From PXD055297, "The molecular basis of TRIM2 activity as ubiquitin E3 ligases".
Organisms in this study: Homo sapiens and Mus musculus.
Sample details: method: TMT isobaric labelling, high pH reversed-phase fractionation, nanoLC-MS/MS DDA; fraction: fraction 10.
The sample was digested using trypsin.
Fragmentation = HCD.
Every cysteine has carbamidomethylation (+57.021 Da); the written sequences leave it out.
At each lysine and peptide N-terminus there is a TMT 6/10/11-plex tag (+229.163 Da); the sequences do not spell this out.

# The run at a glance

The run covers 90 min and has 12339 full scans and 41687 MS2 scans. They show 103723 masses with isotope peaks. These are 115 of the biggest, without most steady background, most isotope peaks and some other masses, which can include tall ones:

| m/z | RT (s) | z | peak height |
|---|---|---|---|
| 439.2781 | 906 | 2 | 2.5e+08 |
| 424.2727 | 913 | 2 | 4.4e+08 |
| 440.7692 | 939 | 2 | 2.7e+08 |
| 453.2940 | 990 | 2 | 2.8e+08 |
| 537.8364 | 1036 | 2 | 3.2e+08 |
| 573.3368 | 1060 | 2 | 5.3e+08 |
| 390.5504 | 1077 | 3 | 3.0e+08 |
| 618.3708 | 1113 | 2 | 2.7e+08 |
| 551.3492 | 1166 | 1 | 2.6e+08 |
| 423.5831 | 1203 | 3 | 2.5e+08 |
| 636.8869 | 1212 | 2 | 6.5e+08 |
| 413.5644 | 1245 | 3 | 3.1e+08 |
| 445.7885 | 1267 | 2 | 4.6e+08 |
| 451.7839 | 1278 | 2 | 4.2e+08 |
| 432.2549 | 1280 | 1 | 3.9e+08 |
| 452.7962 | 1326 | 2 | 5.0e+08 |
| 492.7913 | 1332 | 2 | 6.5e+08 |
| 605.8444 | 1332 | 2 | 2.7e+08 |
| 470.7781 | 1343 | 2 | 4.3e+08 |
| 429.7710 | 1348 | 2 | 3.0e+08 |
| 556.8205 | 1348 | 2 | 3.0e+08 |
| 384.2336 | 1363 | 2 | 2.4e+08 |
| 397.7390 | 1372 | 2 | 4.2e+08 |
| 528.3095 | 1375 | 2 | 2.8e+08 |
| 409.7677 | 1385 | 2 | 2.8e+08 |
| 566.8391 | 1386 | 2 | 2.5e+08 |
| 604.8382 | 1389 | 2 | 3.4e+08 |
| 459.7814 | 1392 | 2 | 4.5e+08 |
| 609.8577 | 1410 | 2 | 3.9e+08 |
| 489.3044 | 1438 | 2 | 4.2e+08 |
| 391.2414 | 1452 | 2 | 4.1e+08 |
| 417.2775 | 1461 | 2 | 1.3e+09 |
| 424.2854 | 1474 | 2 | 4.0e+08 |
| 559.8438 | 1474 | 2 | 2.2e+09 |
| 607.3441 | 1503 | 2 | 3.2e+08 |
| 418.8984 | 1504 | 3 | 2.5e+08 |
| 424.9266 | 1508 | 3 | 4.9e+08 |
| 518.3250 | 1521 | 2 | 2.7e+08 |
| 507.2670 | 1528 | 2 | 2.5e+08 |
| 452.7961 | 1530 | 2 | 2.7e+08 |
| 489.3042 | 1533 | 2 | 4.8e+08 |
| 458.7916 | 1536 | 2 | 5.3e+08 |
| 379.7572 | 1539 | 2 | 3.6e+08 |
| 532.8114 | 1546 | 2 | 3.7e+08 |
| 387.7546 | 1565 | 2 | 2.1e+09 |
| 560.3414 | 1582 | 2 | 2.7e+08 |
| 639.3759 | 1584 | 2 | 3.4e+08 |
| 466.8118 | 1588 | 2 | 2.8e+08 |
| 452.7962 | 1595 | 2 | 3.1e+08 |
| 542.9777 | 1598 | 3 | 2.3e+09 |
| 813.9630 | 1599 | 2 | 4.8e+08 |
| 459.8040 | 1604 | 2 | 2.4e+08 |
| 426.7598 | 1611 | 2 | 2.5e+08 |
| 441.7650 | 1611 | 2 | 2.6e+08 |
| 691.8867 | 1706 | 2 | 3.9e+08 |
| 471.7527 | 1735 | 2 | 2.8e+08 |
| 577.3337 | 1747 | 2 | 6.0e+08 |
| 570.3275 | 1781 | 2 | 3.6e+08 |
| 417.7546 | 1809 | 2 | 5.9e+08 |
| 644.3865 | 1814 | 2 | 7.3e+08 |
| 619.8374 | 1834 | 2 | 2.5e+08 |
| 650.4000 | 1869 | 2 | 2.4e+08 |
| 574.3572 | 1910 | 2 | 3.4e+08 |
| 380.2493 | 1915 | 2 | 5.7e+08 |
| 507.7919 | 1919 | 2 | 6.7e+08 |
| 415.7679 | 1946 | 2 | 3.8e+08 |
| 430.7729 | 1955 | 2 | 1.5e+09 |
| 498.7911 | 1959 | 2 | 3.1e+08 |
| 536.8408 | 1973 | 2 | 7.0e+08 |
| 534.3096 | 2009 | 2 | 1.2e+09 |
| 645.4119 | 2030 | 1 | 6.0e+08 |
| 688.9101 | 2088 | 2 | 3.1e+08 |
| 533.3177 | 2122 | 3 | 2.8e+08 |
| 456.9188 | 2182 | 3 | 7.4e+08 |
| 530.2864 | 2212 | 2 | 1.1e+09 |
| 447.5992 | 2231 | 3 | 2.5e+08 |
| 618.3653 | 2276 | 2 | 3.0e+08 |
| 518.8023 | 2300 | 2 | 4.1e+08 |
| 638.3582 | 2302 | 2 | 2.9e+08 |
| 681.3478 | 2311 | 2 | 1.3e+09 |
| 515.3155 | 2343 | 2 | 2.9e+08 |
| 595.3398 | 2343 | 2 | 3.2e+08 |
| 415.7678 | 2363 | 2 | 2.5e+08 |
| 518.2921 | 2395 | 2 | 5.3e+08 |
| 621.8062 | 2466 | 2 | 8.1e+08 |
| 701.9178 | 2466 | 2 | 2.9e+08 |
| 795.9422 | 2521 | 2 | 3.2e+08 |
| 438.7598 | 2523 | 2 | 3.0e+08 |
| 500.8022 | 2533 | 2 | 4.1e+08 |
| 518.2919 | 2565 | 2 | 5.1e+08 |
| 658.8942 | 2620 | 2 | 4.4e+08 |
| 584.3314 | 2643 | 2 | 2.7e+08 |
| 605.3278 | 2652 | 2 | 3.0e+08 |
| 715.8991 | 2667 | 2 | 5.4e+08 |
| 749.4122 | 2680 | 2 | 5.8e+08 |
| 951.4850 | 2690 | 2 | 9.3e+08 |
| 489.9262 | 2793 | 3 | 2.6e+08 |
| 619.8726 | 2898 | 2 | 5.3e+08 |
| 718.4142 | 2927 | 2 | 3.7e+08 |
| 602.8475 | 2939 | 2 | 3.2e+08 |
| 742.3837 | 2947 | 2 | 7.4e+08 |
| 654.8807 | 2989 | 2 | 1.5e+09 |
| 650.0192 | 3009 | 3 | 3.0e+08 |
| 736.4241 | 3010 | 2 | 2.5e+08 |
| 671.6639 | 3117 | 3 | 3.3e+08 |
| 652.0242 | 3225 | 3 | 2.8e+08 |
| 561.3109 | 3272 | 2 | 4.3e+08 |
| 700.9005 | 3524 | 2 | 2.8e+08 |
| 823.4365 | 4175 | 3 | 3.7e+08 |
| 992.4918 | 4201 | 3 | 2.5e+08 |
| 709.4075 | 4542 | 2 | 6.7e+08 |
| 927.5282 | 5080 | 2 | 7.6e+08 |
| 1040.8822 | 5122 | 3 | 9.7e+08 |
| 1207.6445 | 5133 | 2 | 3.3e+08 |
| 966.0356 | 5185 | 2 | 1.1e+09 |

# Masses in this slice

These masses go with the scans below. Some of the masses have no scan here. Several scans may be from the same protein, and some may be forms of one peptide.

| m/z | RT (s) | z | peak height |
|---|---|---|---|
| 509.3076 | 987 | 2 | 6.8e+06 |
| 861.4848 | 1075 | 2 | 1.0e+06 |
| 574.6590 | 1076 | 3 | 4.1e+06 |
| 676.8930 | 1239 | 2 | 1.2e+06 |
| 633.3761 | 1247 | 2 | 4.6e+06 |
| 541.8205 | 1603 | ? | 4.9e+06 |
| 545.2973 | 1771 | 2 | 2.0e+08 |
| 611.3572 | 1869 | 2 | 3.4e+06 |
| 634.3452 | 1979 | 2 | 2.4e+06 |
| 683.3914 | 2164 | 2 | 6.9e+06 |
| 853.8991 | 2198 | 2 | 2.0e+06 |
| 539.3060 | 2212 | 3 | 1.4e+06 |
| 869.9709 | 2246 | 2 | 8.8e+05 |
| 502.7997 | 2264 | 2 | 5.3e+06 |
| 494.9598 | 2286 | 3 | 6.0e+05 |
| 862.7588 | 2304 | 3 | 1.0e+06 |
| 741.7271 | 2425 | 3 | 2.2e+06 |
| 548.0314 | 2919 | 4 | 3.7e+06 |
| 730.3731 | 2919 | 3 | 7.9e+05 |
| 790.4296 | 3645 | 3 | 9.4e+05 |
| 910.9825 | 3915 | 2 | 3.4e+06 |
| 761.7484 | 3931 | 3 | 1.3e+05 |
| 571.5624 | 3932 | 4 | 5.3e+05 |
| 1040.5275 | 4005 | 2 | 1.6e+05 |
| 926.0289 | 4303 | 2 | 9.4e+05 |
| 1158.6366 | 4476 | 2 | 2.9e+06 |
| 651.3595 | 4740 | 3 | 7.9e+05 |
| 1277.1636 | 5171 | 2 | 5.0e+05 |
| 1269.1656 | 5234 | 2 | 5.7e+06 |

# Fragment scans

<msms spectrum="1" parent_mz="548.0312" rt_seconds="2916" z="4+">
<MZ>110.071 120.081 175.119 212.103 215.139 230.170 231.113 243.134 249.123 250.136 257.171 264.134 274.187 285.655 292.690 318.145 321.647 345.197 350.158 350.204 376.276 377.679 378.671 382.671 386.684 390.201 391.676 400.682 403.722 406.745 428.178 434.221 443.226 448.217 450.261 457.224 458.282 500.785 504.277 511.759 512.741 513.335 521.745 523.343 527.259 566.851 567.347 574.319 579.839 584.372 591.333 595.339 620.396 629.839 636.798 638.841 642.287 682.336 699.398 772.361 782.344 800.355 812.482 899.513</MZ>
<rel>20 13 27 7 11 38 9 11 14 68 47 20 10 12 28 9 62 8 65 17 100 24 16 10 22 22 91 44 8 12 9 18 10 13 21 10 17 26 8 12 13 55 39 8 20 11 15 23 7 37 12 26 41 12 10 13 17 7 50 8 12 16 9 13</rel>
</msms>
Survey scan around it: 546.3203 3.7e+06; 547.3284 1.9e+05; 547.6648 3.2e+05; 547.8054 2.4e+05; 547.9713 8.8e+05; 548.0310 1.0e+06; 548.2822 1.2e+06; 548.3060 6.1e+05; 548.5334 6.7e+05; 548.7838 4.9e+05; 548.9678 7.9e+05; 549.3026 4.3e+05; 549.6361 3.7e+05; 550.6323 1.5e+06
Peaks accounted for: 110.071 (immonium H) | 120.081 (immonium F) | 215.139 (int(TL)) | 230.170 (whole tag) | 231.113 (int(FT-H2O)) | 243.134 (int(LE)) | 249.123 (int(FT)) | 257.171 (y(2)^2+) | 264.134 (b(2)^2+) | 292.690 (y(3)^2+) | 321.647 (b(3)^2+) | 350.158 (b(4)^2+) | 350.204 (y(4)^2+) | 376.276 (y(1)) | 390.201 (b(1)) | 391.676 (b(5)-H2O^2+) | 400.682 (b(5)^2+) | 406.745 (y(5)^2+) | 448.217 (b(6)-H2O^2+) | 450.261 (y(6)^2+) | 457.224 (b(6)^2+) | 500.785 (y(7)^2+) | 512.741 (b(7)-H2O^2+) | 513.335 (y(2)) | 521.745 (b(7)^2+) | 527.259 (b(2)) | 567.347 (y(3)-NH3) | 574.319 (y(8)^2+) | 584.372 (y(3)) | 629.839 (y(9)-H2O^2+) | 636.798 (b(9)-H2O^2+) | 638.841 (y(9)^2+) | 642.287 (b(3)) | 699.398 (y(4)) | 772.361 (a(5)) | 782.344 (b(5)-H2O) | 800.355 (b(5)) | 812.482 (y(5)) | 899.513 (y(6))
Proposed sequence: CHDGTLEFTSIDAHK [0.99]
From: Serine/threonine-protein kinase VRK1 (Vrk1, Q80X41)

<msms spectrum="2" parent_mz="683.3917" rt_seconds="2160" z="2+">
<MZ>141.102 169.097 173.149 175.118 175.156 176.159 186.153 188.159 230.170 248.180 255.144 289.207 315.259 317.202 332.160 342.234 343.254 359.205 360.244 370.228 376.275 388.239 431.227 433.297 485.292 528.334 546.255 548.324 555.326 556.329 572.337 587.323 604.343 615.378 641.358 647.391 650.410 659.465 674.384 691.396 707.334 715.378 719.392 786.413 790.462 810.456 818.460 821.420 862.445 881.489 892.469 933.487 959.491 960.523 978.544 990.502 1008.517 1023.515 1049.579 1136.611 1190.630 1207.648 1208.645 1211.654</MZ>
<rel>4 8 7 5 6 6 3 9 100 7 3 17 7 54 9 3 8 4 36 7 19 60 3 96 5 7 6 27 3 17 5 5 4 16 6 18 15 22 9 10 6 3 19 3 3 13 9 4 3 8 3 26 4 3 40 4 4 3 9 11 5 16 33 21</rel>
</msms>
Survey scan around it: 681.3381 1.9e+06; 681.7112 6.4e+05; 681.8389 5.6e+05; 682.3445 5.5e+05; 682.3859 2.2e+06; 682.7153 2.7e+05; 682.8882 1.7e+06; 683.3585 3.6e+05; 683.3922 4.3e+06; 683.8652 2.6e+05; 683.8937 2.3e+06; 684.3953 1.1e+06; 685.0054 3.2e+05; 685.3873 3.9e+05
Peaks accounted for: 141.102 (int(AP-CO)) | 169.097 (int(AP)) | 230.170 (whole tag) | 289.207 (a(1)) | 317.202 (b(1)) | 332.160 (int(PAY)) | 360.244 (a(2)) | 370.228 (b(2)-H2O) | 376.275 (y(1)) | 388.239 (b(2)) | 431.227 (int(PAYV)) | 433.297 (y(2)) | 485.292 (b(3)) | 528.334 (a(4)) | 546.255 (int(PAYVD)) | 548.324 (y(3)) | 556.329 (b(4)) | 647.391 (y(4)) | 674.384 (precursor-H2O^2+) | 691.396 (a(5)) | 719.392 (b(5)) | 790.462 (a(6)) | 810.456 (y(5)) | 818.460 (b(6)) | 881.489 (y(6)) | 933.487 (b(7)) | 978.544 (y(7)) | 990.502 (b(8)) | 1049.579 (y(8))
Proposed sequence: SAPAYVDGK [0.99]
From: Protein kinase C-binding protein NELL2 (Nell2, Q61220)

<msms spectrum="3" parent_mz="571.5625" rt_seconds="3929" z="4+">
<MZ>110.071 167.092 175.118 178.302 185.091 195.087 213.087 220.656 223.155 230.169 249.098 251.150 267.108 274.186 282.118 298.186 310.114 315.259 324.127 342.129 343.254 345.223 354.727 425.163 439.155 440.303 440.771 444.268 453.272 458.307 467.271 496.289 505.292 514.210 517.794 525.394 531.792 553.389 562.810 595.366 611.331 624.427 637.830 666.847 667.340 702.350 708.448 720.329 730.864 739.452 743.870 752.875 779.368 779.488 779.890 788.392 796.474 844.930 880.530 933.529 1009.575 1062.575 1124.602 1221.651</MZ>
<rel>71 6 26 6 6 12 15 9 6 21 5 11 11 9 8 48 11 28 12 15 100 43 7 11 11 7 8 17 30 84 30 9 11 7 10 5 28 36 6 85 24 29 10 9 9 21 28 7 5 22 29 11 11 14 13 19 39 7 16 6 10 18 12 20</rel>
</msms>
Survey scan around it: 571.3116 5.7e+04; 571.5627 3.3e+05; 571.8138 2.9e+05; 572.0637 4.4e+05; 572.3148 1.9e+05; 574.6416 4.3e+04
Peaks accounted for: 110.071 (immonium H) | 167.092 (int(GH-CO)) | 175.118 (y(1)) | 185.091 (int(PD-CO)) | 195.087 (int(GH)) | 213.087 (int(PD)) | 223.155 (int(LH-CO)) | 230.169 (whole tag) | 249.098 (int(HE-H2O)) | 251.150 (int(LH)) | 267.108 (int(HE)) | 274.186 (y(2)) | 298.186 (y(5)^2+) | 310.114 (int(N[Deamidated]GH)) | 315.259 (a(1)) | 324.127 (int(GHE)) | 342.129 (int(EPD)) | 343.254 (b(1)) | 345.223 (y(3)) | 354.727 (y(6)^2+) | 439.155 (int(N[Deamidated]GHE)) | 440.303 (b(2)) | 440.771 (y(8)^2+) | 458.307 (y(4)) | 467.271 (b(7)^2+) | 496.289 (y(9)-H2O^2+) | 505.292 (y(9)^2+) | 514.210 (int(PDETA)) | 525.394 (a(3)) | 531.792 (b(8)^2+) | 553.389 (b(3)) | 562.810 (y(10)^2+) | 595.366 (y(5)) | 611.331 (y(11)^2+) | 624.427 (b(4)) | 637.830 (b(10)^2+) | 666.847 (y(12)-H2O^2+) | 667.340 (y(12)-NH3^2+) | 702.350 (b(11)^2+) | 708.448 (y(6)) | 739.452 (b(5)) | 743.870 (b(12)-H2O^2+) | 752.875 (b(12)^2+) | 779.488 (y(7)) | 788.392 (b(13)^2+) | 796.474 (b(6)) | 844.930 (b(14)^2+) | 880.530 (y(8)) | 933.529 (b(7)) | 1009.575 (y(9)) | 1062.575 (b(8)) | 1124.602 (y(10)) | 1221.651 (y(11))
Proposed sequence: IPLAN[Deamidated]GHEPDETALHLAVR [0.99]
From: Arf-GAP with SH3 domain, ANK repeat and PH domain-containing protein 2 (Asap2, Q7SIG6)

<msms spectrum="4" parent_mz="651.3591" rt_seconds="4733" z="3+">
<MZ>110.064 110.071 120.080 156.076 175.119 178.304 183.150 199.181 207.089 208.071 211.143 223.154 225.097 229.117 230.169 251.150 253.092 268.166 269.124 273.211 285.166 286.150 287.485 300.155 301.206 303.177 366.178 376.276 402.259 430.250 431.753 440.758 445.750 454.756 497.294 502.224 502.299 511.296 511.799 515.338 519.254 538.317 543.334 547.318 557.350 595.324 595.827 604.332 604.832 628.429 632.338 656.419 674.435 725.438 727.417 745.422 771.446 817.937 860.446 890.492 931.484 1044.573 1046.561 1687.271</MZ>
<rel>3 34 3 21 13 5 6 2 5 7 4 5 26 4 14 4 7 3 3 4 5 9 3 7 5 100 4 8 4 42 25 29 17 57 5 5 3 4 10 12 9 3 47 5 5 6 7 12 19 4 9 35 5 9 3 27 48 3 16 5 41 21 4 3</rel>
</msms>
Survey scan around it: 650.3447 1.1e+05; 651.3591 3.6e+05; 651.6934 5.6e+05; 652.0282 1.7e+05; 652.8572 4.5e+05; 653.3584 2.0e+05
Peaks accounted for: -
Proposed sequence: no peptide assigned

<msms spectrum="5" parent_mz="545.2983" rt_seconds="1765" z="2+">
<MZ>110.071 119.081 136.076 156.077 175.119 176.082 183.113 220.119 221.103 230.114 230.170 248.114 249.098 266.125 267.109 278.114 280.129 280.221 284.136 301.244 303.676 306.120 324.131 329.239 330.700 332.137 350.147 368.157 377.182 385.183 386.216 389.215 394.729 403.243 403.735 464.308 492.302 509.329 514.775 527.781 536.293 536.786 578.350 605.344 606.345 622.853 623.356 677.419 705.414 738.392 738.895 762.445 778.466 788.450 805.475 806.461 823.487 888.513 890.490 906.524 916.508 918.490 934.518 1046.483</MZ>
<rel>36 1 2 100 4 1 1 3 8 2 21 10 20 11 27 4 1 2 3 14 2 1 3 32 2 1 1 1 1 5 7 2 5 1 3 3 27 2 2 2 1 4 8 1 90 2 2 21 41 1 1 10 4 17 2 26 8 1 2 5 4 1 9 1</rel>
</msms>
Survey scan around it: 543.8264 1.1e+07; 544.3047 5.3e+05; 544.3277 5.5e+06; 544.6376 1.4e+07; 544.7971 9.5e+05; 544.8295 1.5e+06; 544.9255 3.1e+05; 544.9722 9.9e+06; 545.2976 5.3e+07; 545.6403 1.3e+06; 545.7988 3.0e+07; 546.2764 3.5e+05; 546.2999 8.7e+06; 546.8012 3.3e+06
Peaks accounted for: 110.071 (immonium H) | 136.076 (immonium Y) | 156.077 (y(1)) | 230.114 (int(TQ)) | 230.170 (whole tag) | 266.125 (y(2)-H2O) | 267.109 (y(2)-NH3) | 278.114 (int(YN)) | 284.136 (y(2)) | 301.244 (a(1)) | 329.239 (b(1)) | 368.157 (y(3)-NH3) | 377.182 (int(YNV)) | 385.183 (y(3)) | 464.308 (a(2)) | 492.302 (b(2)) | 536.293 (precursor-H2O^2+) | 536.786 (precursor-NH3^2+) | 578.350 (a(3)) | 606.345 (b(3)) | 677.419 (a(4)) | 705.414 (b(4)) | 778.466 (a(5)) | 788.450 (b(5)-H2O) | 806.461 (b(5)) | 906.524 (a(6)) | 916.508 (b(6)-H2O) | 934.518 (b(6))
Proposed sequence: VYNVTQH [0.99]
From: Large ribosomal subunit protein eL21 (Rpl21, O09167)

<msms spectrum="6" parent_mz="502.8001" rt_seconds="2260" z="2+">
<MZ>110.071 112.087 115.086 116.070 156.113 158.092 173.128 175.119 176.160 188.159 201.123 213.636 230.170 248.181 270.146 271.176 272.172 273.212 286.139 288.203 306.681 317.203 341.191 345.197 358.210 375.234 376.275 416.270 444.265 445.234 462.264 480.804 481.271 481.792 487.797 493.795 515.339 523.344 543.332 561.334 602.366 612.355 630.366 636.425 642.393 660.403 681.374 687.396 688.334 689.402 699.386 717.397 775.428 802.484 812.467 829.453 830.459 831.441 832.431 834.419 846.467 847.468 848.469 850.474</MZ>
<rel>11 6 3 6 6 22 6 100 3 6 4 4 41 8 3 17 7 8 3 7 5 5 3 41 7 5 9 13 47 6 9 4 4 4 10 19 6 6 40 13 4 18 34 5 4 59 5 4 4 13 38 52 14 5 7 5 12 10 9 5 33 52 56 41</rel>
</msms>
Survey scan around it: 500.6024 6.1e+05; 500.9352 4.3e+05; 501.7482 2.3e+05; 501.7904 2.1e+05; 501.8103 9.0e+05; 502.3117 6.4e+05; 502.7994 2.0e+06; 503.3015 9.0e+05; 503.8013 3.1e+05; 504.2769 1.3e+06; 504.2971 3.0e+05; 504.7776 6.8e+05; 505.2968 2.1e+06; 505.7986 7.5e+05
Peaks accounted for: 112.087 (immonium R-NH3) | 158.092 (y(1)-NH3) | 173.128 (int(SL-CO)) | 175.119 (y(1)) | 201.123 (int(SL)) | 230.170 (whole tag) | 271.176 (y(2)-NH3) | 288.203 (y(2)) | 317.203 (a(1)) | 345.197 (b(1)) | 358.210 (y(3)-NH3) | 375.234 (y(3)) | 416.270 (a(2)) | 444.265 (b(2)) | 462.264 (y(4)) | 493.795 (precursor-H2O^2+) | 515.339 (a(3)) | 543.332 (b(3)) | 561.334 (y(5)) | 602.366 (a(4)) | 612.355 (b(4)-H2O) | 630.366 (b(4)) | 642.393 (y(6)-H2O) | 660.403 (y(6)) | 689.402 (a(5)) | 699.386 (b(5)-H2O) | 717.397 (b(5)) | 812.467 (b(6)-H2O)
Proposed sequence: DVVSSLR [0.90]; alternatively DVVSSIR [0.05]
Mass alone cannot separate the I and L versions.
From: Suppressor of SWI4 1 homolog (Ppan, Q91YU8) (or a close relative)

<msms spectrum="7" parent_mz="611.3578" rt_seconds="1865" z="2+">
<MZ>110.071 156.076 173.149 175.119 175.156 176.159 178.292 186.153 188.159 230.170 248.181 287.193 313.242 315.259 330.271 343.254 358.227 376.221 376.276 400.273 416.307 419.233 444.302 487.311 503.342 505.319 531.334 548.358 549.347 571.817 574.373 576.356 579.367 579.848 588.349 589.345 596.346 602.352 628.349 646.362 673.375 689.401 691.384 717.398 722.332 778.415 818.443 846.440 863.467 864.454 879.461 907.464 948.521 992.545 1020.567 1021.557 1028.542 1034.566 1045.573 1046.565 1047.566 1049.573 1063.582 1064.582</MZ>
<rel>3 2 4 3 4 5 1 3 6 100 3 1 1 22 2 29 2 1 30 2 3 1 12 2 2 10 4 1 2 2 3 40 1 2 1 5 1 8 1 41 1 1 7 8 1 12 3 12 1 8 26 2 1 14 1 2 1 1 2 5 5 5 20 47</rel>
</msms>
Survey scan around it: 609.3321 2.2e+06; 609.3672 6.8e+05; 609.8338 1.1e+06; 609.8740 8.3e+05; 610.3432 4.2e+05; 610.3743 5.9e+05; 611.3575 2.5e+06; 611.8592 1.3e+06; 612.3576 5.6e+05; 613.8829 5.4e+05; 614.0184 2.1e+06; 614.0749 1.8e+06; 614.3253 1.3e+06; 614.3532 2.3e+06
Peaks accounted for: 230.170 (whole tag) | 315.259 (a(1)) | 343.254 (b(1)) | 376.276 (y(1)) | 416.307 (a(2)) | 444.302 (b(2)) | 487.311 (y(2)-H2O) | 503.342 (a(3)) | 505.319 (y(2)) | 531.334 (b(3)) | 576.356 (y(3)) | 602.352 (precursor-H2O^2+) | 628.349 (b(4)-H2O) | 646.362 (b(4)) | 673.375 (y(4)-H2O) | 689.401 (a(5)) | 691.384 (y(4)) | 717.398 (b(5)) | 778.415 (y(5)) | 818.443 (a(6)) | 846.440 (b(6)) | 879.461 (y(6))
Proposed sequence: LTSDAEK [0.99]
From: S1 RNA-binding domain-containing protein 1 (Srbd1, Q497V5) (or a close relative)

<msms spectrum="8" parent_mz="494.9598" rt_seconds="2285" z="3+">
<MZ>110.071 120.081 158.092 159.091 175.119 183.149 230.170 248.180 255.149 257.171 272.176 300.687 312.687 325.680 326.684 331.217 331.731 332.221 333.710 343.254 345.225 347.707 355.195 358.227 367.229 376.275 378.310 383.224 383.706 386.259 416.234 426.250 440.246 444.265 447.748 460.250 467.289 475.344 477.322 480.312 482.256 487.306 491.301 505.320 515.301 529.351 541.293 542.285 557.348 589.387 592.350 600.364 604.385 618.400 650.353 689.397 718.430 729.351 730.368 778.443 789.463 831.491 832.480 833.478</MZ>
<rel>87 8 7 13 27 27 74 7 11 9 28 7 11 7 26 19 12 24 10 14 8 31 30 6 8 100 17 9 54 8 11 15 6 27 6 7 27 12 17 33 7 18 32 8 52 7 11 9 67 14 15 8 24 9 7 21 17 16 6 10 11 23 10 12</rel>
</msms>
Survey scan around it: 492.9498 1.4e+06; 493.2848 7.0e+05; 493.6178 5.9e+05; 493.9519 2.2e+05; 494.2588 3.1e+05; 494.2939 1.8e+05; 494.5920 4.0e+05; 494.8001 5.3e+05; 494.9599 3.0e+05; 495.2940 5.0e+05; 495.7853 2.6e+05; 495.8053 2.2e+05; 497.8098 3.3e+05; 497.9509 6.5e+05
Peaks accounted for: 110.071 (immonium H) | 230.170 (whole tag) | 347.707 (b(4)^2+) | 376.275 (y(1)) | 383.224 (b(5)^2+) | 426.250 (b(2)-H2O) | 444.265 (b(2)) | 447.748 (b(6)^2+) | 475.344 (y(2)) | 529.351 (a(3)) | 557.348 (b(3)) | 589.387 (y(3)) | 718.430 (y(4)) | 789.463 (y(5))
Proposed sequence: DVLHAENVK [0.99]
From: Radixin (Rdx, P26043)

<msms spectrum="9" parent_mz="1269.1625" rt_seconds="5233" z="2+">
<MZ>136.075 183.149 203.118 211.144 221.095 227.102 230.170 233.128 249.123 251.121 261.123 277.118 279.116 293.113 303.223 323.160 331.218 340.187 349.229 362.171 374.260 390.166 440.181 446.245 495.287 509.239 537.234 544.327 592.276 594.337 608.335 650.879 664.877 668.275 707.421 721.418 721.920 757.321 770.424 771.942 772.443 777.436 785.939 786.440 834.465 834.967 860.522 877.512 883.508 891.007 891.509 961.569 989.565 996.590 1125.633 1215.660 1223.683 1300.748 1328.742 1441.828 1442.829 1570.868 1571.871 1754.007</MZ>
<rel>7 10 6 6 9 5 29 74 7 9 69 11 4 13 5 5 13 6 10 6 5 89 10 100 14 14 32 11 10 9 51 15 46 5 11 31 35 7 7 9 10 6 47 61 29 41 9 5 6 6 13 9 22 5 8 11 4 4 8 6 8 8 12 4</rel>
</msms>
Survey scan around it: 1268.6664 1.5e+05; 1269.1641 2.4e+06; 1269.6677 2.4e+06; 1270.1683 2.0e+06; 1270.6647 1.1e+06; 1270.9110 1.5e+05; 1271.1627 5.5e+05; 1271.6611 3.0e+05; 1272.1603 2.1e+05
Peaks accounted for: 136.075 (immonium Y) | 221.095 (y(2)) | 230.170 (whole tag) | 303.223 (a(1)) | 331.218 (b(1)) | 340.187 (int(PEL)) | 390.166 (int(PYE)) | 440.181 (int(YEF)) | 446.245 (b(2)) | 537.234 (int(PYEF)) | 544.327 (int(GKE)) | 668.275 (int(PYEFM)) | 721.418 (b(9)^2+) | 721.920 (b(9)^2+ iso1) | 757.321 (y(6)) | 785.939 (b(10)^2+) | 786.440 (b(10)^2+ iso1) | 834.465 (b(11)^2+) | 834.967 (b(11)^2+ iso1) | 860.522 (b(4)) | 891.007 (b(12)^2+) | 891.509 (b(12)^2+ iso1) | 961.569 (a(5)) | 989.565 (b(5)) | 1215.660 (b(7)) | 1300.748 (a(8)) | 1328.742 (b(8)) | 1441.828 (b(9)) | 1442.829 (b(9) iso1) | 1570.868 (b(10)) | 1571.871 (b(10) iso1)
Proposed sequence: TN[Deamidated]GKEPELLEPIPYEFMA [0.99]
From: Large ribosomal subunit protein eL21 (Rpl21, O09167)

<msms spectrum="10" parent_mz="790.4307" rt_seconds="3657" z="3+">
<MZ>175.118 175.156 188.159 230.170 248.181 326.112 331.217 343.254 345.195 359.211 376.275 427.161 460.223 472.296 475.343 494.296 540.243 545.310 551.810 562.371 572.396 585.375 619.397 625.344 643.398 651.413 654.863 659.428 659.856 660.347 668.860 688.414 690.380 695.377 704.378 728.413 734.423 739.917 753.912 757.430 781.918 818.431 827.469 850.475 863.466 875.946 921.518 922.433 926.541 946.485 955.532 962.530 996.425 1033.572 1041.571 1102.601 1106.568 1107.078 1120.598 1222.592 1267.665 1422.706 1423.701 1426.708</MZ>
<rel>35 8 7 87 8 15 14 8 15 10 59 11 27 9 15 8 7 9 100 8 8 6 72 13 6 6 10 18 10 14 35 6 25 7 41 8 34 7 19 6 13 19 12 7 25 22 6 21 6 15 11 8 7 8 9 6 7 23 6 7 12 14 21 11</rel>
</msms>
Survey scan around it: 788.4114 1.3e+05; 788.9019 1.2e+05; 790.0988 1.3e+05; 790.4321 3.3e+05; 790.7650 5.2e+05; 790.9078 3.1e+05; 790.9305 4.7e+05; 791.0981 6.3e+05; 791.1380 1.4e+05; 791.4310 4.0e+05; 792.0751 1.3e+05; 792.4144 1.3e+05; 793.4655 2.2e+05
Peaks accounted for: 230.170 (whole tag) | 345.195 (b(1)) | 376.275 (y(1)) | 460.223 (b(2)) | 475.343 (y(2)) | 494.296 (b(5)^2+) | 551.810 (b(6)^2+) | 562.371 (y(3)) | 619.397 (y(4)) | 625.344 (b(7)^2+) | 643.398 (int(DGKL)) | 659.856 (b(8)-H2O^2+) | 660.347 (b(8)-NH3^2+) | 668.860 (b(8)^2+) | 695.377 (b(9)-H2O^2+) | 704.378 (b(9)^2+) | 734.423 (y(5)) | 753.912 (b(10)^2+) | 818.431 (b(11)^2+) | 863.466 (y(6)) | 875.946 (b(12)^2+) | 955.532 (y(14)^2+) | 962.530 (y(7)) | 1033.572 (y(8)) | 1120.598 (y(9)) | 1267.665 (y(10))
Proposed sequence: DDGKLDFSAVEN[Deamidated]GSVK [0.99]
From: Serine/threonine-protein kinase VRK1 (Vrk1, Q80X41)

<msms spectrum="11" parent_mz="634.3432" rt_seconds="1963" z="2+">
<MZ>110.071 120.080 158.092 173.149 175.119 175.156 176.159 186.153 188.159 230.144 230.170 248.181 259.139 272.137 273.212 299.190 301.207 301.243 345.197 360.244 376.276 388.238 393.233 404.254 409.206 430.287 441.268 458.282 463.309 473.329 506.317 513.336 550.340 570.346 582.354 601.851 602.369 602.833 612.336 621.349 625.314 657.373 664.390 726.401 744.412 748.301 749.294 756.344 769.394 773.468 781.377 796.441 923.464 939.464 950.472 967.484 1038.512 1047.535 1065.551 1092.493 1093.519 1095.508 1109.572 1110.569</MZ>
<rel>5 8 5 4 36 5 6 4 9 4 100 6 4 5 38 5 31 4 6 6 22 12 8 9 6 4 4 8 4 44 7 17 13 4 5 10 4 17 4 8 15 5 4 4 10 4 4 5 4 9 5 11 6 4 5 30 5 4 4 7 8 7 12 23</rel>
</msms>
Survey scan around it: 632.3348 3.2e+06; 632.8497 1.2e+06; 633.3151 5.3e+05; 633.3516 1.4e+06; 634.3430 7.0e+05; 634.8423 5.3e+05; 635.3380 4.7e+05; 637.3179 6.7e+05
Peaks accounted for: 120.080 (immonium F) | 158.092 (y(1)-NH3) | 175.119 (y(1)) | 230.170 (whole tag) | 259.139 (y(2)-NH3) | 273.212 (a(1)) | 301.207 (b(1)) | 570.346 (b(4)) | 657.373 (b(5)) | 726.401 (b(6)-H2O) | 744.412 (b(6)) | 769.394 (y(7)) | 967.484 (y(9))
Proposed sequence: APTASSFTTR [0.99]
From: Arf-GAP with SH3 domain, ANK repeat and PH domain-containing protein 2 (Asap2, Q7SIG6)

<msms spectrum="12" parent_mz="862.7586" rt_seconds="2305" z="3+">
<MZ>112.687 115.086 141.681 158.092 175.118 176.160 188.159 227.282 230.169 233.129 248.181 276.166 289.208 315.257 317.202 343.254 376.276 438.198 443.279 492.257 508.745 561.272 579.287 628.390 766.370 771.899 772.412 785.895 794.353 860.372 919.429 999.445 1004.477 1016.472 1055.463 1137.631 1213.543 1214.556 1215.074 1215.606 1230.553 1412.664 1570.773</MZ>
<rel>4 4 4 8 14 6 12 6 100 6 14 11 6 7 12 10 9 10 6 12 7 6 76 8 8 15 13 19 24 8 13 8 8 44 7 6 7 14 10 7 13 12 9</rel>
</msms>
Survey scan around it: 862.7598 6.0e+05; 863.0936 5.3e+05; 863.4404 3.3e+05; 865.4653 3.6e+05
Peaks accounted for: 158.092 (y(1)-NH3) | 175.118 (y(1)) | 230.169 (whole tag) | 289.208 (a(1)) | 317.202 (b(1)) | 438.198 (int(PPQD)) | 492.257 (y(4)) | 508.745 (y(9)^2+) | 561.272 (y(5)-H2O) | 579.287 (y(5)) | 785.895 (b(10)^2+) | 794.353 (b(5)) | 919.429 (y(8)) | 999.445 (y(9)-NH3) | 1004.477 (b(14)^2+) | 1016.472 (y(9)) | 1055.463 (b(7)) | 1213.543 (b(9)) | 1570.773 (b(10))
Proposed sequence: SCSTEFNTGKPPQDSPYGR [0.99]
From: Phytanoyl-CoA hydroxylase-interacting protein-like (Phyhipl, Q8BGT8)

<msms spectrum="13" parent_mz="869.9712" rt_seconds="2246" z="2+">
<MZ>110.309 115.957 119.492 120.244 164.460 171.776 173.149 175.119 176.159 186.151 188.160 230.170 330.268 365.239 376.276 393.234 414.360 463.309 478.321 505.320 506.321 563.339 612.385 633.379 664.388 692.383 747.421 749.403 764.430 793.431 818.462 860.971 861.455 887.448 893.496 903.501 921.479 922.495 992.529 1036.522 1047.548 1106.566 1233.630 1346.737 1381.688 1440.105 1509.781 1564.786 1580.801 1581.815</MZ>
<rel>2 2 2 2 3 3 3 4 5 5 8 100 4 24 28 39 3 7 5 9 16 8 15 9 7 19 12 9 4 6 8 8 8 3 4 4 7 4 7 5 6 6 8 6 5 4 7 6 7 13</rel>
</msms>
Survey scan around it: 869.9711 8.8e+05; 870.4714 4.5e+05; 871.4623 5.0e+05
Peaks accounted for: 230.170 (whole tag) | 365.239 (a(1)) | 376.276 (y(1)) | 393.234 (b(1)) | 478.321 (a(2)) | 505.320 (y(2)) | 506.321 (b(2)) | 563.339 (b(3)) | 633.379 (y(3)) | 664.388 (a(4)) | 692.383 (b(4)) | 747.421 (y(4)) | 793.431 (b(5)) | 818.462 (y(5)) | 860.971 (precursor-H2O^2+) | 861.455 (precursor-NH3^2+) | 893.496 (a(6)) | 921.479 (b(6)) | 992.529 (b(7)) | 1106.566 (b(8)) | 1233.630 (y(9))
Proposed sequence: YLGETQANQEK [0.99]
From: Monoacylglycerol lipase ABHD2 (Abhd2, Q9QXM0)

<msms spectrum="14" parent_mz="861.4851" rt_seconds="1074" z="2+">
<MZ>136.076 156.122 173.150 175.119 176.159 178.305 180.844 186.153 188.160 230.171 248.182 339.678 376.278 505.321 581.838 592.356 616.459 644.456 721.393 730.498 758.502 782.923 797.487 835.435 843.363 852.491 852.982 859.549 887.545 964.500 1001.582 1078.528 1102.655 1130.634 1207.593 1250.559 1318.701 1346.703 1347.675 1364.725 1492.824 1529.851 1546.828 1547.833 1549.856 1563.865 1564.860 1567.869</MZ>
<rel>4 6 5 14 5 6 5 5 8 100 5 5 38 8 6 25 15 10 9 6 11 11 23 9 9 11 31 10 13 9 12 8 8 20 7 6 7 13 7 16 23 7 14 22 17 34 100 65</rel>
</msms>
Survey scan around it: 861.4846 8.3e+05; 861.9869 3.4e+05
Peaks accounted for: 230.171 (whole tag) | 376.278 (y(1)) | 505.321 (y(2)) | 592.356 (y(3)) | 616.459 (a(2)) | 644.456 (b(2)) | 721.393 (y(4)) | 730.498 (a(3)) | 758.502 (b(3)) | 835.435 (y(5)) | 852.491 (precursor-H2O^2+) | 852.982 (precursor-NH3^2+) | 859.549 (a(4)) | 887.545 (b(4)) | 964.500 (y(6)) | 1001.582 (b(5)) | 1078.528 (y(7)) | 1130.634 (b(6)) | 1318.701 (a(8)) | 1346.703 (b(8))
Proposed sequence: GKNENESEK [0.99]
From: Eukaryotic translation initiation factor 1A, X-chromosomal (Eif1ax, Q8BMJ3) (or a close relative)

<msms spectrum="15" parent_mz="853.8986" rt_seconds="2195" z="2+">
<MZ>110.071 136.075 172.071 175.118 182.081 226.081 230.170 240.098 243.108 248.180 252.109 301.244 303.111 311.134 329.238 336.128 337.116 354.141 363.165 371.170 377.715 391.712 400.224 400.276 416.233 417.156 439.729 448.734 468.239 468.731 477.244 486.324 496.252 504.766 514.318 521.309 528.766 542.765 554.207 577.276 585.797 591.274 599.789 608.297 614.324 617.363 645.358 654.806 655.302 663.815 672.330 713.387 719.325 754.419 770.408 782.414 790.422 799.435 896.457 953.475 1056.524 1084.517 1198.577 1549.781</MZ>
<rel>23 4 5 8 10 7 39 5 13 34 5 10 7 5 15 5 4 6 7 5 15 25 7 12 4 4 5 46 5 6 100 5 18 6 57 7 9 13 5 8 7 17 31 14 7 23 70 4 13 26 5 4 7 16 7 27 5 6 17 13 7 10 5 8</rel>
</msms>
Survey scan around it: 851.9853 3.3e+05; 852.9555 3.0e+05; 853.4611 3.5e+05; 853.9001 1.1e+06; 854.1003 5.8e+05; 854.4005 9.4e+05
Peaks accounted for: -
Proposed sequence: no peptide assigned

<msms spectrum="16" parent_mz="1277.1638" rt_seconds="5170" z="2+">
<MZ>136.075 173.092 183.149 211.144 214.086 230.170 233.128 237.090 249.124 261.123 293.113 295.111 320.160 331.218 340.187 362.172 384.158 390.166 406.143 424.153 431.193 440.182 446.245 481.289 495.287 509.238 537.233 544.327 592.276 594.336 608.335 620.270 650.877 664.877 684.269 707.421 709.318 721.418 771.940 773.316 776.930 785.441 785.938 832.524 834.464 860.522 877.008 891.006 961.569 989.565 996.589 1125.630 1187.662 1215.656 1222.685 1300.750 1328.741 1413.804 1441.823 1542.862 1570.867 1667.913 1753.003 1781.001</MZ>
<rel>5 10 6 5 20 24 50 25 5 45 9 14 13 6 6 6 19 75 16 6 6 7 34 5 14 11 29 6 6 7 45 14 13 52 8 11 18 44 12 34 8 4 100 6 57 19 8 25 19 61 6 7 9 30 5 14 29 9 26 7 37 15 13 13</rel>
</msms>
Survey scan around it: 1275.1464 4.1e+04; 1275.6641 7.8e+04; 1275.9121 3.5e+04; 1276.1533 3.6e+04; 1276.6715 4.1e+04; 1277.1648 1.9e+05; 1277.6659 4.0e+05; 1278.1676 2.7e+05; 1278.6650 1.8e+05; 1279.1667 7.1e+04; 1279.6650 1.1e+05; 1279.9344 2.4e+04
Against scan 9, the neutral mass is about 16.00 Da heavier. Shared peaks include that scan's b(7), b(8), b(9), b(9)^2+, b(10), b(10)^2+, b(11)^2+ and b(12)^2+. Shifted by that mass: scan 9's y(6) to 773.316.
Peaks accounted for: 136.075 (immonium Y) | 173.092 (y(2)-CH4SO) | 183.149 (int(PI-CO)) | 211.144 (int(PI)) | 230.170 (whole tag) | 233.128 (int(PY-CO)) | 237.090 (y(2)) | 261.123 (int(PY)) | 293.113 (int(YE)) | 295.111 (int(FM[Oxidation])) | 320.160 (y(3)-CH4SO) | 331.218 (b(1)) | 340.187 (int(PEL)) | 384.158 (y(3)) | 390.166 (int(PYE)) | 406.143 (int(EFM[Oxidation]-H2O)) | 424.153 (int(EFM[Oxidation])) | 440.182 (int(YEF)) | 446.245 (b(2)) | 537.233 (int(PYEF)) | 544.327 (int(GKE)) | 684.269 (int(PYEFM[Oxidation])) | 709.318 (y(6)-CH4SO) | 721.418 (b(9)^2+) | 773.316 (y(6)) | 776.930 (b(10)-H2O^2+) | 785.938 (b(10)^2+) | 832.524 (a(4)) | 834.464 (b(11)^2+) | 860.522 (b(4)) | 891.006 (b(12)^2+) | 961.569 (a(5)) | 989.565 (b(5)) | 1187.662 (a(7)) | 1215.656 (b(7)) | 1300.750 (a(8)) | 1328.741 (b(8)) | 1441.823 (b(9)) | 1570.867 (b(10)) | 1667.913 (b(11)) | 1753.003 (a(12)) | 1781.001 (b(12))
Proposed sequence: TN[Deamidated]GKEPELLEPIPYEFM[Oxidation]A [0.99]
From: Large ribosomal subunit protein eL21 (Rpl21, O09167)

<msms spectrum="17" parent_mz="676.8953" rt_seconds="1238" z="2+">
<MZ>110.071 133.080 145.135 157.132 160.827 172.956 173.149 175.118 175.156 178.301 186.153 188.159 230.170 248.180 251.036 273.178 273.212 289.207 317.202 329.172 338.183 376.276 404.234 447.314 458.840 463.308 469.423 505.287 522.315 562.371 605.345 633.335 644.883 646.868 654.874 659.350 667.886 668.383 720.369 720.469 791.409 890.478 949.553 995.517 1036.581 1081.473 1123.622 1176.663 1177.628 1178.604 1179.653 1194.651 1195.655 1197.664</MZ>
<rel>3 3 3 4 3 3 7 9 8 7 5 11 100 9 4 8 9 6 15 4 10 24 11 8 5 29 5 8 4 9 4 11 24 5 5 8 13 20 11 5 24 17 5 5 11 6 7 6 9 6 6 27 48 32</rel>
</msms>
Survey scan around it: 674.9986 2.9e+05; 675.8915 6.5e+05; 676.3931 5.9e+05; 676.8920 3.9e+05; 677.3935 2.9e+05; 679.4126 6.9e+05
Peaks accounted for: 230.170 (whole tag) | 289.207 (a(1)) | 317.202 (b(1)) | 376.276 (y(1)) | 404.234 (b(2)) | 463.308 (y(2)) | 505.287 (b(3)) | 562.371 (y(3)) | 605.345 (a(4)) | 633.335 (b(4)) | 667.886 (precursor-H2O^2+) | 668.383 (precursor-NH3^2+) | 720.369 (b(5)) | 791.409 (b(6)) | 890.478 (b(7)) | 949.553 (y(7)) | 1036.581 (y(8))
Proposed sequence: SSTQSAVSK [0.99]
From: NADH dehydrogenase [ubiquinone] iron-sulfur protein 7, mitochondrial (Ndufs7, Q9DC70)

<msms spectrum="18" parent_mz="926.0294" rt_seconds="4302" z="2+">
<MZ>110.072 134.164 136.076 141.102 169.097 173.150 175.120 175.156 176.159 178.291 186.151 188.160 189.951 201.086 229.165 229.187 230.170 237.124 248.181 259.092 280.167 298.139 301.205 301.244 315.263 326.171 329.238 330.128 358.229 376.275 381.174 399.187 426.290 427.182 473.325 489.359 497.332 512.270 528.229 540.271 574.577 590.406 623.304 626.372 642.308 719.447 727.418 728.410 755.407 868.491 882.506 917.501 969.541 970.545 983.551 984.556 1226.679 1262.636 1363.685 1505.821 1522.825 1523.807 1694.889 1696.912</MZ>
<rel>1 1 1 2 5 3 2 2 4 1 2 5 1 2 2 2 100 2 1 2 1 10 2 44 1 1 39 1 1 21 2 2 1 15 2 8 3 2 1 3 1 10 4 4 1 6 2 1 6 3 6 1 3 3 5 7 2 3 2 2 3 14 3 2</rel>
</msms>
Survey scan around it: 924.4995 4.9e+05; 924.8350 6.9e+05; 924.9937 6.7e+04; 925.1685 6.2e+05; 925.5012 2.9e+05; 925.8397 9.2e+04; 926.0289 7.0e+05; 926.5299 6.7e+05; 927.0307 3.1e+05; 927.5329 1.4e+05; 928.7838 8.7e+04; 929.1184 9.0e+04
Peaks accounted for: 136.076 (immonium Y) | 141.102 (int(PA-CO)) | 169.097 (int(PA)) | 201.086 (int(AE)) | 230.170 (whole tag) | 259.092 (int(EE)) | 298.139 (int(PAE)) | 301.244 (a(1)) | 329.238 (b(1)) | 330.128 (int(AEE)) | 376.275 (y(1)) | 426.290 (b(2)) | 427.182 (int(PAEE)) | 489.359 (y(2)) | 497.332 (b(3)) | 590.406 (y(3)) | 626.372 (b(4)) | 719.447 (y(4)) | 727.418 (a(5)) | 755.407 (b(5)) | 868.491 (b(6)) | 882.506 (y(5)) | 917.501 (precursor-NH3^2+) | 969.541 (b(7)) | 970.545 (b(7) iso1) | 983.551 (y(6)) | 1522.825 (y(11))
Proposed sequence: VPAEEITYETLK [0.99]
From: Protein EFR3 homolog B (Efr3b, Q6ZQ18)

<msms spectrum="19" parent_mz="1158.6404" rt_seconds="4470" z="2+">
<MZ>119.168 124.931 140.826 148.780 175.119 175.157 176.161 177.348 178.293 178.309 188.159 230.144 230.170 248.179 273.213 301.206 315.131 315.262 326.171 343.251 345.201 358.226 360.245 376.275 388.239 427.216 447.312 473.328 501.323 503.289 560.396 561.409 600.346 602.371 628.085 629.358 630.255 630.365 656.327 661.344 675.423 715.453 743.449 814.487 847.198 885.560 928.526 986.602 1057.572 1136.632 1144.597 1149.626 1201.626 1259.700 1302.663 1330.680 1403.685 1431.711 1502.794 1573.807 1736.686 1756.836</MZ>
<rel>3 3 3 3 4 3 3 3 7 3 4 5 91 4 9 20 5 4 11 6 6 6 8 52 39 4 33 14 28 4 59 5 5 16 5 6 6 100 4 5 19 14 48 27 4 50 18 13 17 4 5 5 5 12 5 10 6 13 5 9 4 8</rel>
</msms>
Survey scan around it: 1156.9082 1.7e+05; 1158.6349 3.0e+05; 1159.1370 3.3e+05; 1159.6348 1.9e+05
Peaks accounted for: 230.170 (whole tag) | 273.213 (a(1)) | 301.206 (b(1)) | 315.131 (int(ANE)) | 326.171 (int(PLD)) | 360.245 (a(2)) | 376.275 (y(1)) | 388.239 (b(2)) | 427.216 (int(TPLD)) | 447.312 (y(2)) | 473.328 (a(3)) | 501.323 (b(3)) | 560.396 (y(3)) | 602.371 (a(4)) | 630.365 (b(4)) | 675.423 (y(4)) | 715.453 (a(5)) | 743.449 (b(5)) | 814.487 (b(6)) | 885.560 (y(6)) | 928.526 (b(7)) | 986.602 (y(7)) | 1057.572 (b(8)) | 1144.597 (b(9)) | 1149.626 (precursor-H2O^2+) | 1201.626 (b(10)) | 1259.700 (y(10)) | 1431.711 (b(12)) | 1502.794 (y(12))
Proposed sequence: ASIEIANESGETPLDIAK [0.99]
From: Arf-GAP with SH3 domain, ANK repeat and PH domain-containing protein 2 (Asap2, Q7SIG6)

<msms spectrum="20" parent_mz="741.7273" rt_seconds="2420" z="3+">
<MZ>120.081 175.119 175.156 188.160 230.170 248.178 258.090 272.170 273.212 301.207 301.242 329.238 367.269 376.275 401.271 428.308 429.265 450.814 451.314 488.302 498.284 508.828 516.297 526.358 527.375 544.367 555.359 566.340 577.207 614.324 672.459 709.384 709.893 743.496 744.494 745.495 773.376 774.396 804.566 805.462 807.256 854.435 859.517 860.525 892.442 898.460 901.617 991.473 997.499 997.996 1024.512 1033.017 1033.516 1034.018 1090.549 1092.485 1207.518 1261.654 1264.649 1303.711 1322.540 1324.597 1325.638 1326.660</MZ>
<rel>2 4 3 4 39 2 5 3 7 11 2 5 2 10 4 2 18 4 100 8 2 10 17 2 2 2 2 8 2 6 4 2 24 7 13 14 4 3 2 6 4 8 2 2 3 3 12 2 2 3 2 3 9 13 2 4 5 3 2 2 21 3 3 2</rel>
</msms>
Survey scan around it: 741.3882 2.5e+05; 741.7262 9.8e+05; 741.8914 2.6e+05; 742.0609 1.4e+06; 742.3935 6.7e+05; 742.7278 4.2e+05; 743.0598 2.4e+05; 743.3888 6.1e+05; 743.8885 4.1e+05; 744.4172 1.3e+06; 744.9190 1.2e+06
Peaks accounted for: 120.081 (immonium F) | 230.170 (whole tag) | 258.090 (int(PC)) | 273.212 (a(1)) | 301.207 (b(1)) | 367.269 (y(2)^2+) | 376.275 (y(1)) | 401.271 (a(2)) | 429.265 (b(2)) | 451.314 (y(4)^2+) | 488.302 (a(3)) | 498.284 (b(3)-H2O) | 508.828 (y(5)^2+) | 516.297 (b(3)) | 566.340 (y(6)^2+) | 577.207 (int(PCFGD)) | 773.376 (b(5)) | 804.566 (y(3)) | 854.435 (y(11)^2+) | 901.617 (y(4)) | 1092.485 (b(8)) | 1207.518 (b(9)) | 1303.711 (y(8)) | 1322.540 (b(10))
Proposed sequence: AQSPCFGDDDPAKK [0.99]
From: Secernin-1 (Scrn1, Q9CZC8)

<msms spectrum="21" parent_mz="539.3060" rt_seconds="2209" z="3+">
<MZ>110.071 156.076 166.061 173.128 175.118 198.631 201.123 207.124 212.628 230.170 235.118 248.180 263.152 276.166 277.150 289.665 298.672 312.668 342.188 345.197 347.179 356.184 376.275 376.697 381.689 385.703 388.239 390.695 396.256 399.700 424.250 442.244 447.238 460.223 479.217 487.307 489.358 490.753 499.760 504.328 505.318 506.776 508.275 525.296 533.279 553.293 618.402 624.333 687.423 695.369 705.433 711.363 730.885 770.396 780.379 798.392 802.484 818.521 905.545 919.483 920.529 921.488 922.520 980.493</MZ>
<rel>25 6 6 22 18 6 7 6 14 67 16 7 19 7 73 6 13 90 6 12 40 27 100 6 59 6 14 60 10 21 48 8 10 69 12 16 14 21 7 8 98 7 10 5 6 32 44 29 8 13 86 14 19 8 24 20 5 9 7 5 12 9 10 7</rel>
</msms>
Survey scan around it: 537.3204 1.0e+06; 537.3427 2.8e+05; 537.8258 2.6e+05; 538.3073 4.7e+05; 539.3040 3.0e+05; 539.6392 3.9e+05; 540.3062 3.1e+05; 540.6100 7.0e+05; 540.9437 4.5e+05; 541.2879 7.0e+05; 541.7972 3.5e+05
Peaks accounted for: 110.071 (immonium H) | 173.128 (int(SL-CO)) | 201.123 (int(SL)) | 212.628 (b(2)^2+) | 230.170 (whole tag) | 277.150 (b(3)^2+) | 312.668 (b(4)^2+) | 347.179 (b(5)-H2O^2+) | 356.184 (b(5)^2+) | 376.275 (y(1)) | 390.695 (b(6)-H2O^2+) | 396.256 (a(2)) | 399.700 (b(6)^2+) | 424.250 (b(2)) | 447.238 (b(7)-H2O^2+) | 487.307 (y(2)-H2O) | 490.753 (b(8)-H2O^2+) | 499.760 (b(8)^2+) | 505.318 (y(2)) | 525.296 (a(3)) | 553.293 (b(3)) | 618.402 (y(3)) | 624.333 (b(4)) | 687.423 (y(4)-H2O) | 705.433 (y(4)) | 711.363 (b(5)) | 770.396 (a(6)) | 780.379 (b(6)-H2O) | 798.392 (b(6)) | 818.521 (y(5)) | 905.545 (y(6)) | 980.493 (b(8)-H2O)
Proposed sequence: GHEASSLSLEK [0.99]
From: MAX gene-associated protein (Mga, A2AWL7)

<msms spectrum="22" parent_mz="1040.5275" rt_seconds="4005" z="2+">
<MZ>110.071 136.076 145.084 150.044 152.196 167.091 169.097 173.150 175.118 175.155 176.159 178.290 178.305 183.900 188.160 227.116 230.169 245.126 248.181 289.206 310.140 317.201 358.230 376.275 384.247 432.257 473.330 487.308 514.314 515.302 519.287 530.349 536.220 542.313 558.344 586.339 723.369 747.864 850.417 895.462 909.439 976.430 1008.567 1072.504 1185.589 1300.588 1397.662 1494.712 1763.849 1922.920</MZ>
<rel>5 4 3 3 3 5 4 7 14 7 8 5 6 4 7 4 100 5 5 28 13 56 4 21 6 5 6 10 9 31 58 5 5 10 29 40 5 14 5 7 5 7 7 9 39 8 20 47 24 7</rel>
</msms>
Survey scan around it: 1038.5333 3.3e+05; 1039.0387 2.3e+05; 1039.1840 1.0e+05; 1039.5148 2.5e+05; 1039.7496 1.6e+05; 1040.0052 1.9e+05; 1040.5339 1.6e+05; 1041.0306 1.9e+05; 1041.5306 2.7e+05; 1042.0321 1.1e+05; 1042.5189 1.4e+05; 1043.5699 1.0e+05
Peaks accounted for: 136.076 (immonium Y) | 169.097 (int(AP)) | 175.118 (y(1)) | 230.169 (whole tag) | 245.126 (y(2)-NH3) | 289.206 (a(1)) | 310.140 (int(PPD)) | 317.201 (b(1)) | 432.257 (y(4)) | 487.308 (a(3)) | 515.302 (b(3)) | 519.287 (y(5)) | 558.344 (a(4)) | 586.339 (b(4)) | 747.864 (y(13)^2+) | 895.462 (b(7)) | 909.439 (y(8)) | 1008.567 (b(8)) | 1072.504 (y(9)) | 1185.589 (y(10)) | 1397.662 (y(12)) | 1494.712 (y(13)) | 1763.849 (y(16))
Proposed sequence: SPTAPPDLYFQDSGLSR [0.99]
From: Monoacylglycerol lipase ABHD2 (Abhd2, Q9QXM0)

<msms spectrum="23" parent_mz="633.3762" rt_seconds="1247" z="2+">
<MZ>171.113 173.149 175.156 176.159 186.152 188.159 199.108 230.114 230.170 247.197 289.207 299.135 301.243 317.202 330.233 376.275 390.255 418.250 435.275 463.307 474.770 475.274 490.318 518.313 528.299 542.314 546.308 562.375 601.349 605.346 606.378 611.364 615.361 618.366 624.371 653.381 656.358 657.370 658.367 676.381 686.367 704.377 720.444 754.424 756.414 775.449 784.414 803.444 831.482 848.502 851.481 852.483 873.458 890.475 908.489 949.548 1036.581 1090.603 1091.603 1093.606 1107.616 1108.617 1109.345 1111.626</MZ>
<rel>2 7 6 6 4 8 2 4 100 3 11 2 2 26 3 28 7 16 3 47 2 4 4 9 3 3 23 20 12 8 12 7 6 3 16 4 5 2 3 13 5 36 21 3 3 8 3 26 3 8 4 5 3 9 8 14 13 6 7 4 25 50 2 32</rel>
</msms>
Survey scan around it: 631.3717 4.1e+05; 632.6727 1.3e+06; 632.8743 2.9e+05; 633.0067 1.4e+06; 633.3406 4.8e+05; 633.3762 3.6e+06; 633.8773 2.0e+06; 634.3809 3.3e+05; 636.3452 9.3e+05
Compared with scan 17, this peptide measures about 87.04 Da lighter. Recurring here: that scan's b(1), y(1), y(2), y(3) and y(7). Moved by the same mass: that scan's b(3) to 418.250 (b(2) here), b(4) to 546.308 (b(3) here), b(6) to 704.377 (b(5) here), b(7) to 803.444 (b(6) here).
Peaks accounted for: 171.113 (int(AV)) | 230.114 (int(TQ)) | 230.170 (whole tag) | 289.207 (a(1)) | 317.202 (b(1)) | 376.275 (y(1)) | 390.255 (a(2)) | 418.250 (b(2)) | 463.307 (y(2)) | 475.274 (y(7)^2+) | 518.313 (a(3)) | 528.299 (b(3)-H2O) | 546.308 (b(3)) | 562.375 (y(3)) | 624.371 (precursor-H2O^2+) | 676.381 (a(5)) | 686.367 (b(5)-H2O) | 704.377 (b(5)) | 720.444 (y(5)) | 775.449 (a(6)) | 803.444 (b(6)) | 831.482 (y(6)-NH3) | 848.502 (y(6)) | 873.458 (b(7)-NH3) | 890.475 (b(7)) | 949.548 (y(7))
Proposed sequence: STQSAVSK [0.98]
From: NADH dehydrogenase [ubiquinone] iron-sulfur protein 7, mitochondrial (Ndufs7, Q9DC70)

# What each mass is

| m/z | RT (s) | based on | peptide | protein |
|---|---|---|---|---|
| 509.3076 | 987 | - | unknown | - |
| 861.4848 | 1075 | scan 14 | GKNENESEK | Eif1ax (or a close relative) |
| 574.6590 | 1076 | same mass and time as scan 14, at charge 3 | GKNENESEK | Eif1ax (or a close relative) |
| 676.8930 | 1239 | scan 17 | SSTQSAVSK | Ndufs7 |
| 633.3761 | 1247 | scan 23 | STQSAVSK | Ndufs7 |
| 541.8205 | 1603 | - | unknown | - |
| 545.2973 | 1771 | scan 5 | VYNVTQH | Rpl21 |
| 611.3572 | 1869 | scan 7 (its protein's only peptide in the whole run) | LTSDAEK | Srbd1 (or a close relative) (rests on one peptide) |
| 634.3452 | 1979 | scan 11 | APTASSFTTR | Asap2 |
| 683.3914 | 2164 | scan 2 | SAPAYVDGK | Nell2 |
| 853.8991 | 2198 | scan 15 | unknown | - |
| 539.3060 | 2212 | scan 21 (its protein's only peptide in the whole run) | GHEASSLSLEK | Mga (rests on one peptide) |
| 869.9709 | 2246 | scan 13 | YLGETQANQEK | Abhd2 |
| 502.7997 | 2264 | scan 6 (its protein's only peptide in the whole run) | DVVSSLR | Ppan (or a close relative) (rests on one peptide) |
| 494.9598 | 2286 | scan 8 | DVLHAENVK | Rdx |
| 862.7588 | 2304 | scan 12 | SCSTEFNTGKPPQDSPYGR | Phyhipl |
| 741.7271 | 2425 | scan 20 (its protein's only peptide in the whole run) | AQSPCFGDDDPAKK | Scrn1 (rests on one peptide) |
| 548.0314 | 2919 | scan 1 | CHDGTLEFTSIDAHK | Vrk1 |
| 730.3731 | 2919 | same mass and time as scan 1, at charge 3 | CHDGTLEFTSIDAHK | Vrk1 |
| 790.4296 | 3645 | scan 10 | DDGKLDFSAVEN[Deamidated]GSVK | Vrk1 |
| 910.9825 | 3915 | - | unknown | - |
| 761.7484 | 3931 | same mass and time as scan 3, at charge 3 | IPLAN[Deamidated]GHEPDETALHLAVR | Asap2 |
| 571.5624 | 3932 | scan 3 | IPLAN[Deamidated]GHEPDETALHLAVR | Asap2 |
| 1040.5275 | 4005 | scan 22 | SPTAPPDLYFQDSGLSR | Abhd2 |
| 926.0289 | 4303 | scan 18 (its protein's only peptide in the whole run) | VPAEEITYETLK | Efr3b (rests on one peptide) |
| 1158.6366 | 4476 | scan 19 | ASIEIANESGETPLDIAK | Asap2 |
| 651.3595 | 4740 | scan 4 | unknown | - |
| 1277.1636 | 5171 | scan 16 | TN[Deamidated]GKEPELLEPIPYEFM[Oxidation]A | Rpl21 |
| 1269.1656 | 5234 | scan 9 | TN[Deamidated]GKEPELLEPIPYEFMA | Rpl21 |

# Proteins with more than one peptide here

- Scans 1 and 10: 2 peptides of Serine/threonine-protein kinase VRK1 (Vrk1, Q80X41). These scans cover residues 220-234 and 335-350 of its 440 residues.
- Scans 3, 11 and 19: 3 peptides of Arf-GAP with SH3 domain, ANK repeat and PH domain-containing protein 2 (Asap2, Q7SIG6). These scans cover residues 20-29, 579-597 and 648-665 of its 958 residues.
- Scans 5, 9 and 16: 2 peptides of Large ribosomal subunit protein eL21 (Rpl21, O09167). These scans cover residues 64-70 and 143-160 of its 160 residues.
- Scans 13 and 22: 2 peptides of Monoacylglycerol lipase ABHD2 (Abhd2, Q9QXM0). These scans cover residues 37-53 and 216-226 of its 425 residues.
- Scans 17 and 23: 2 peptides of NADH dehydrogenase [ubiquinone] iron-sulfur protein 7, mitochondrial (Ndufs7, Q9DC70). These scans cover residues 45-53 of its 224 residues.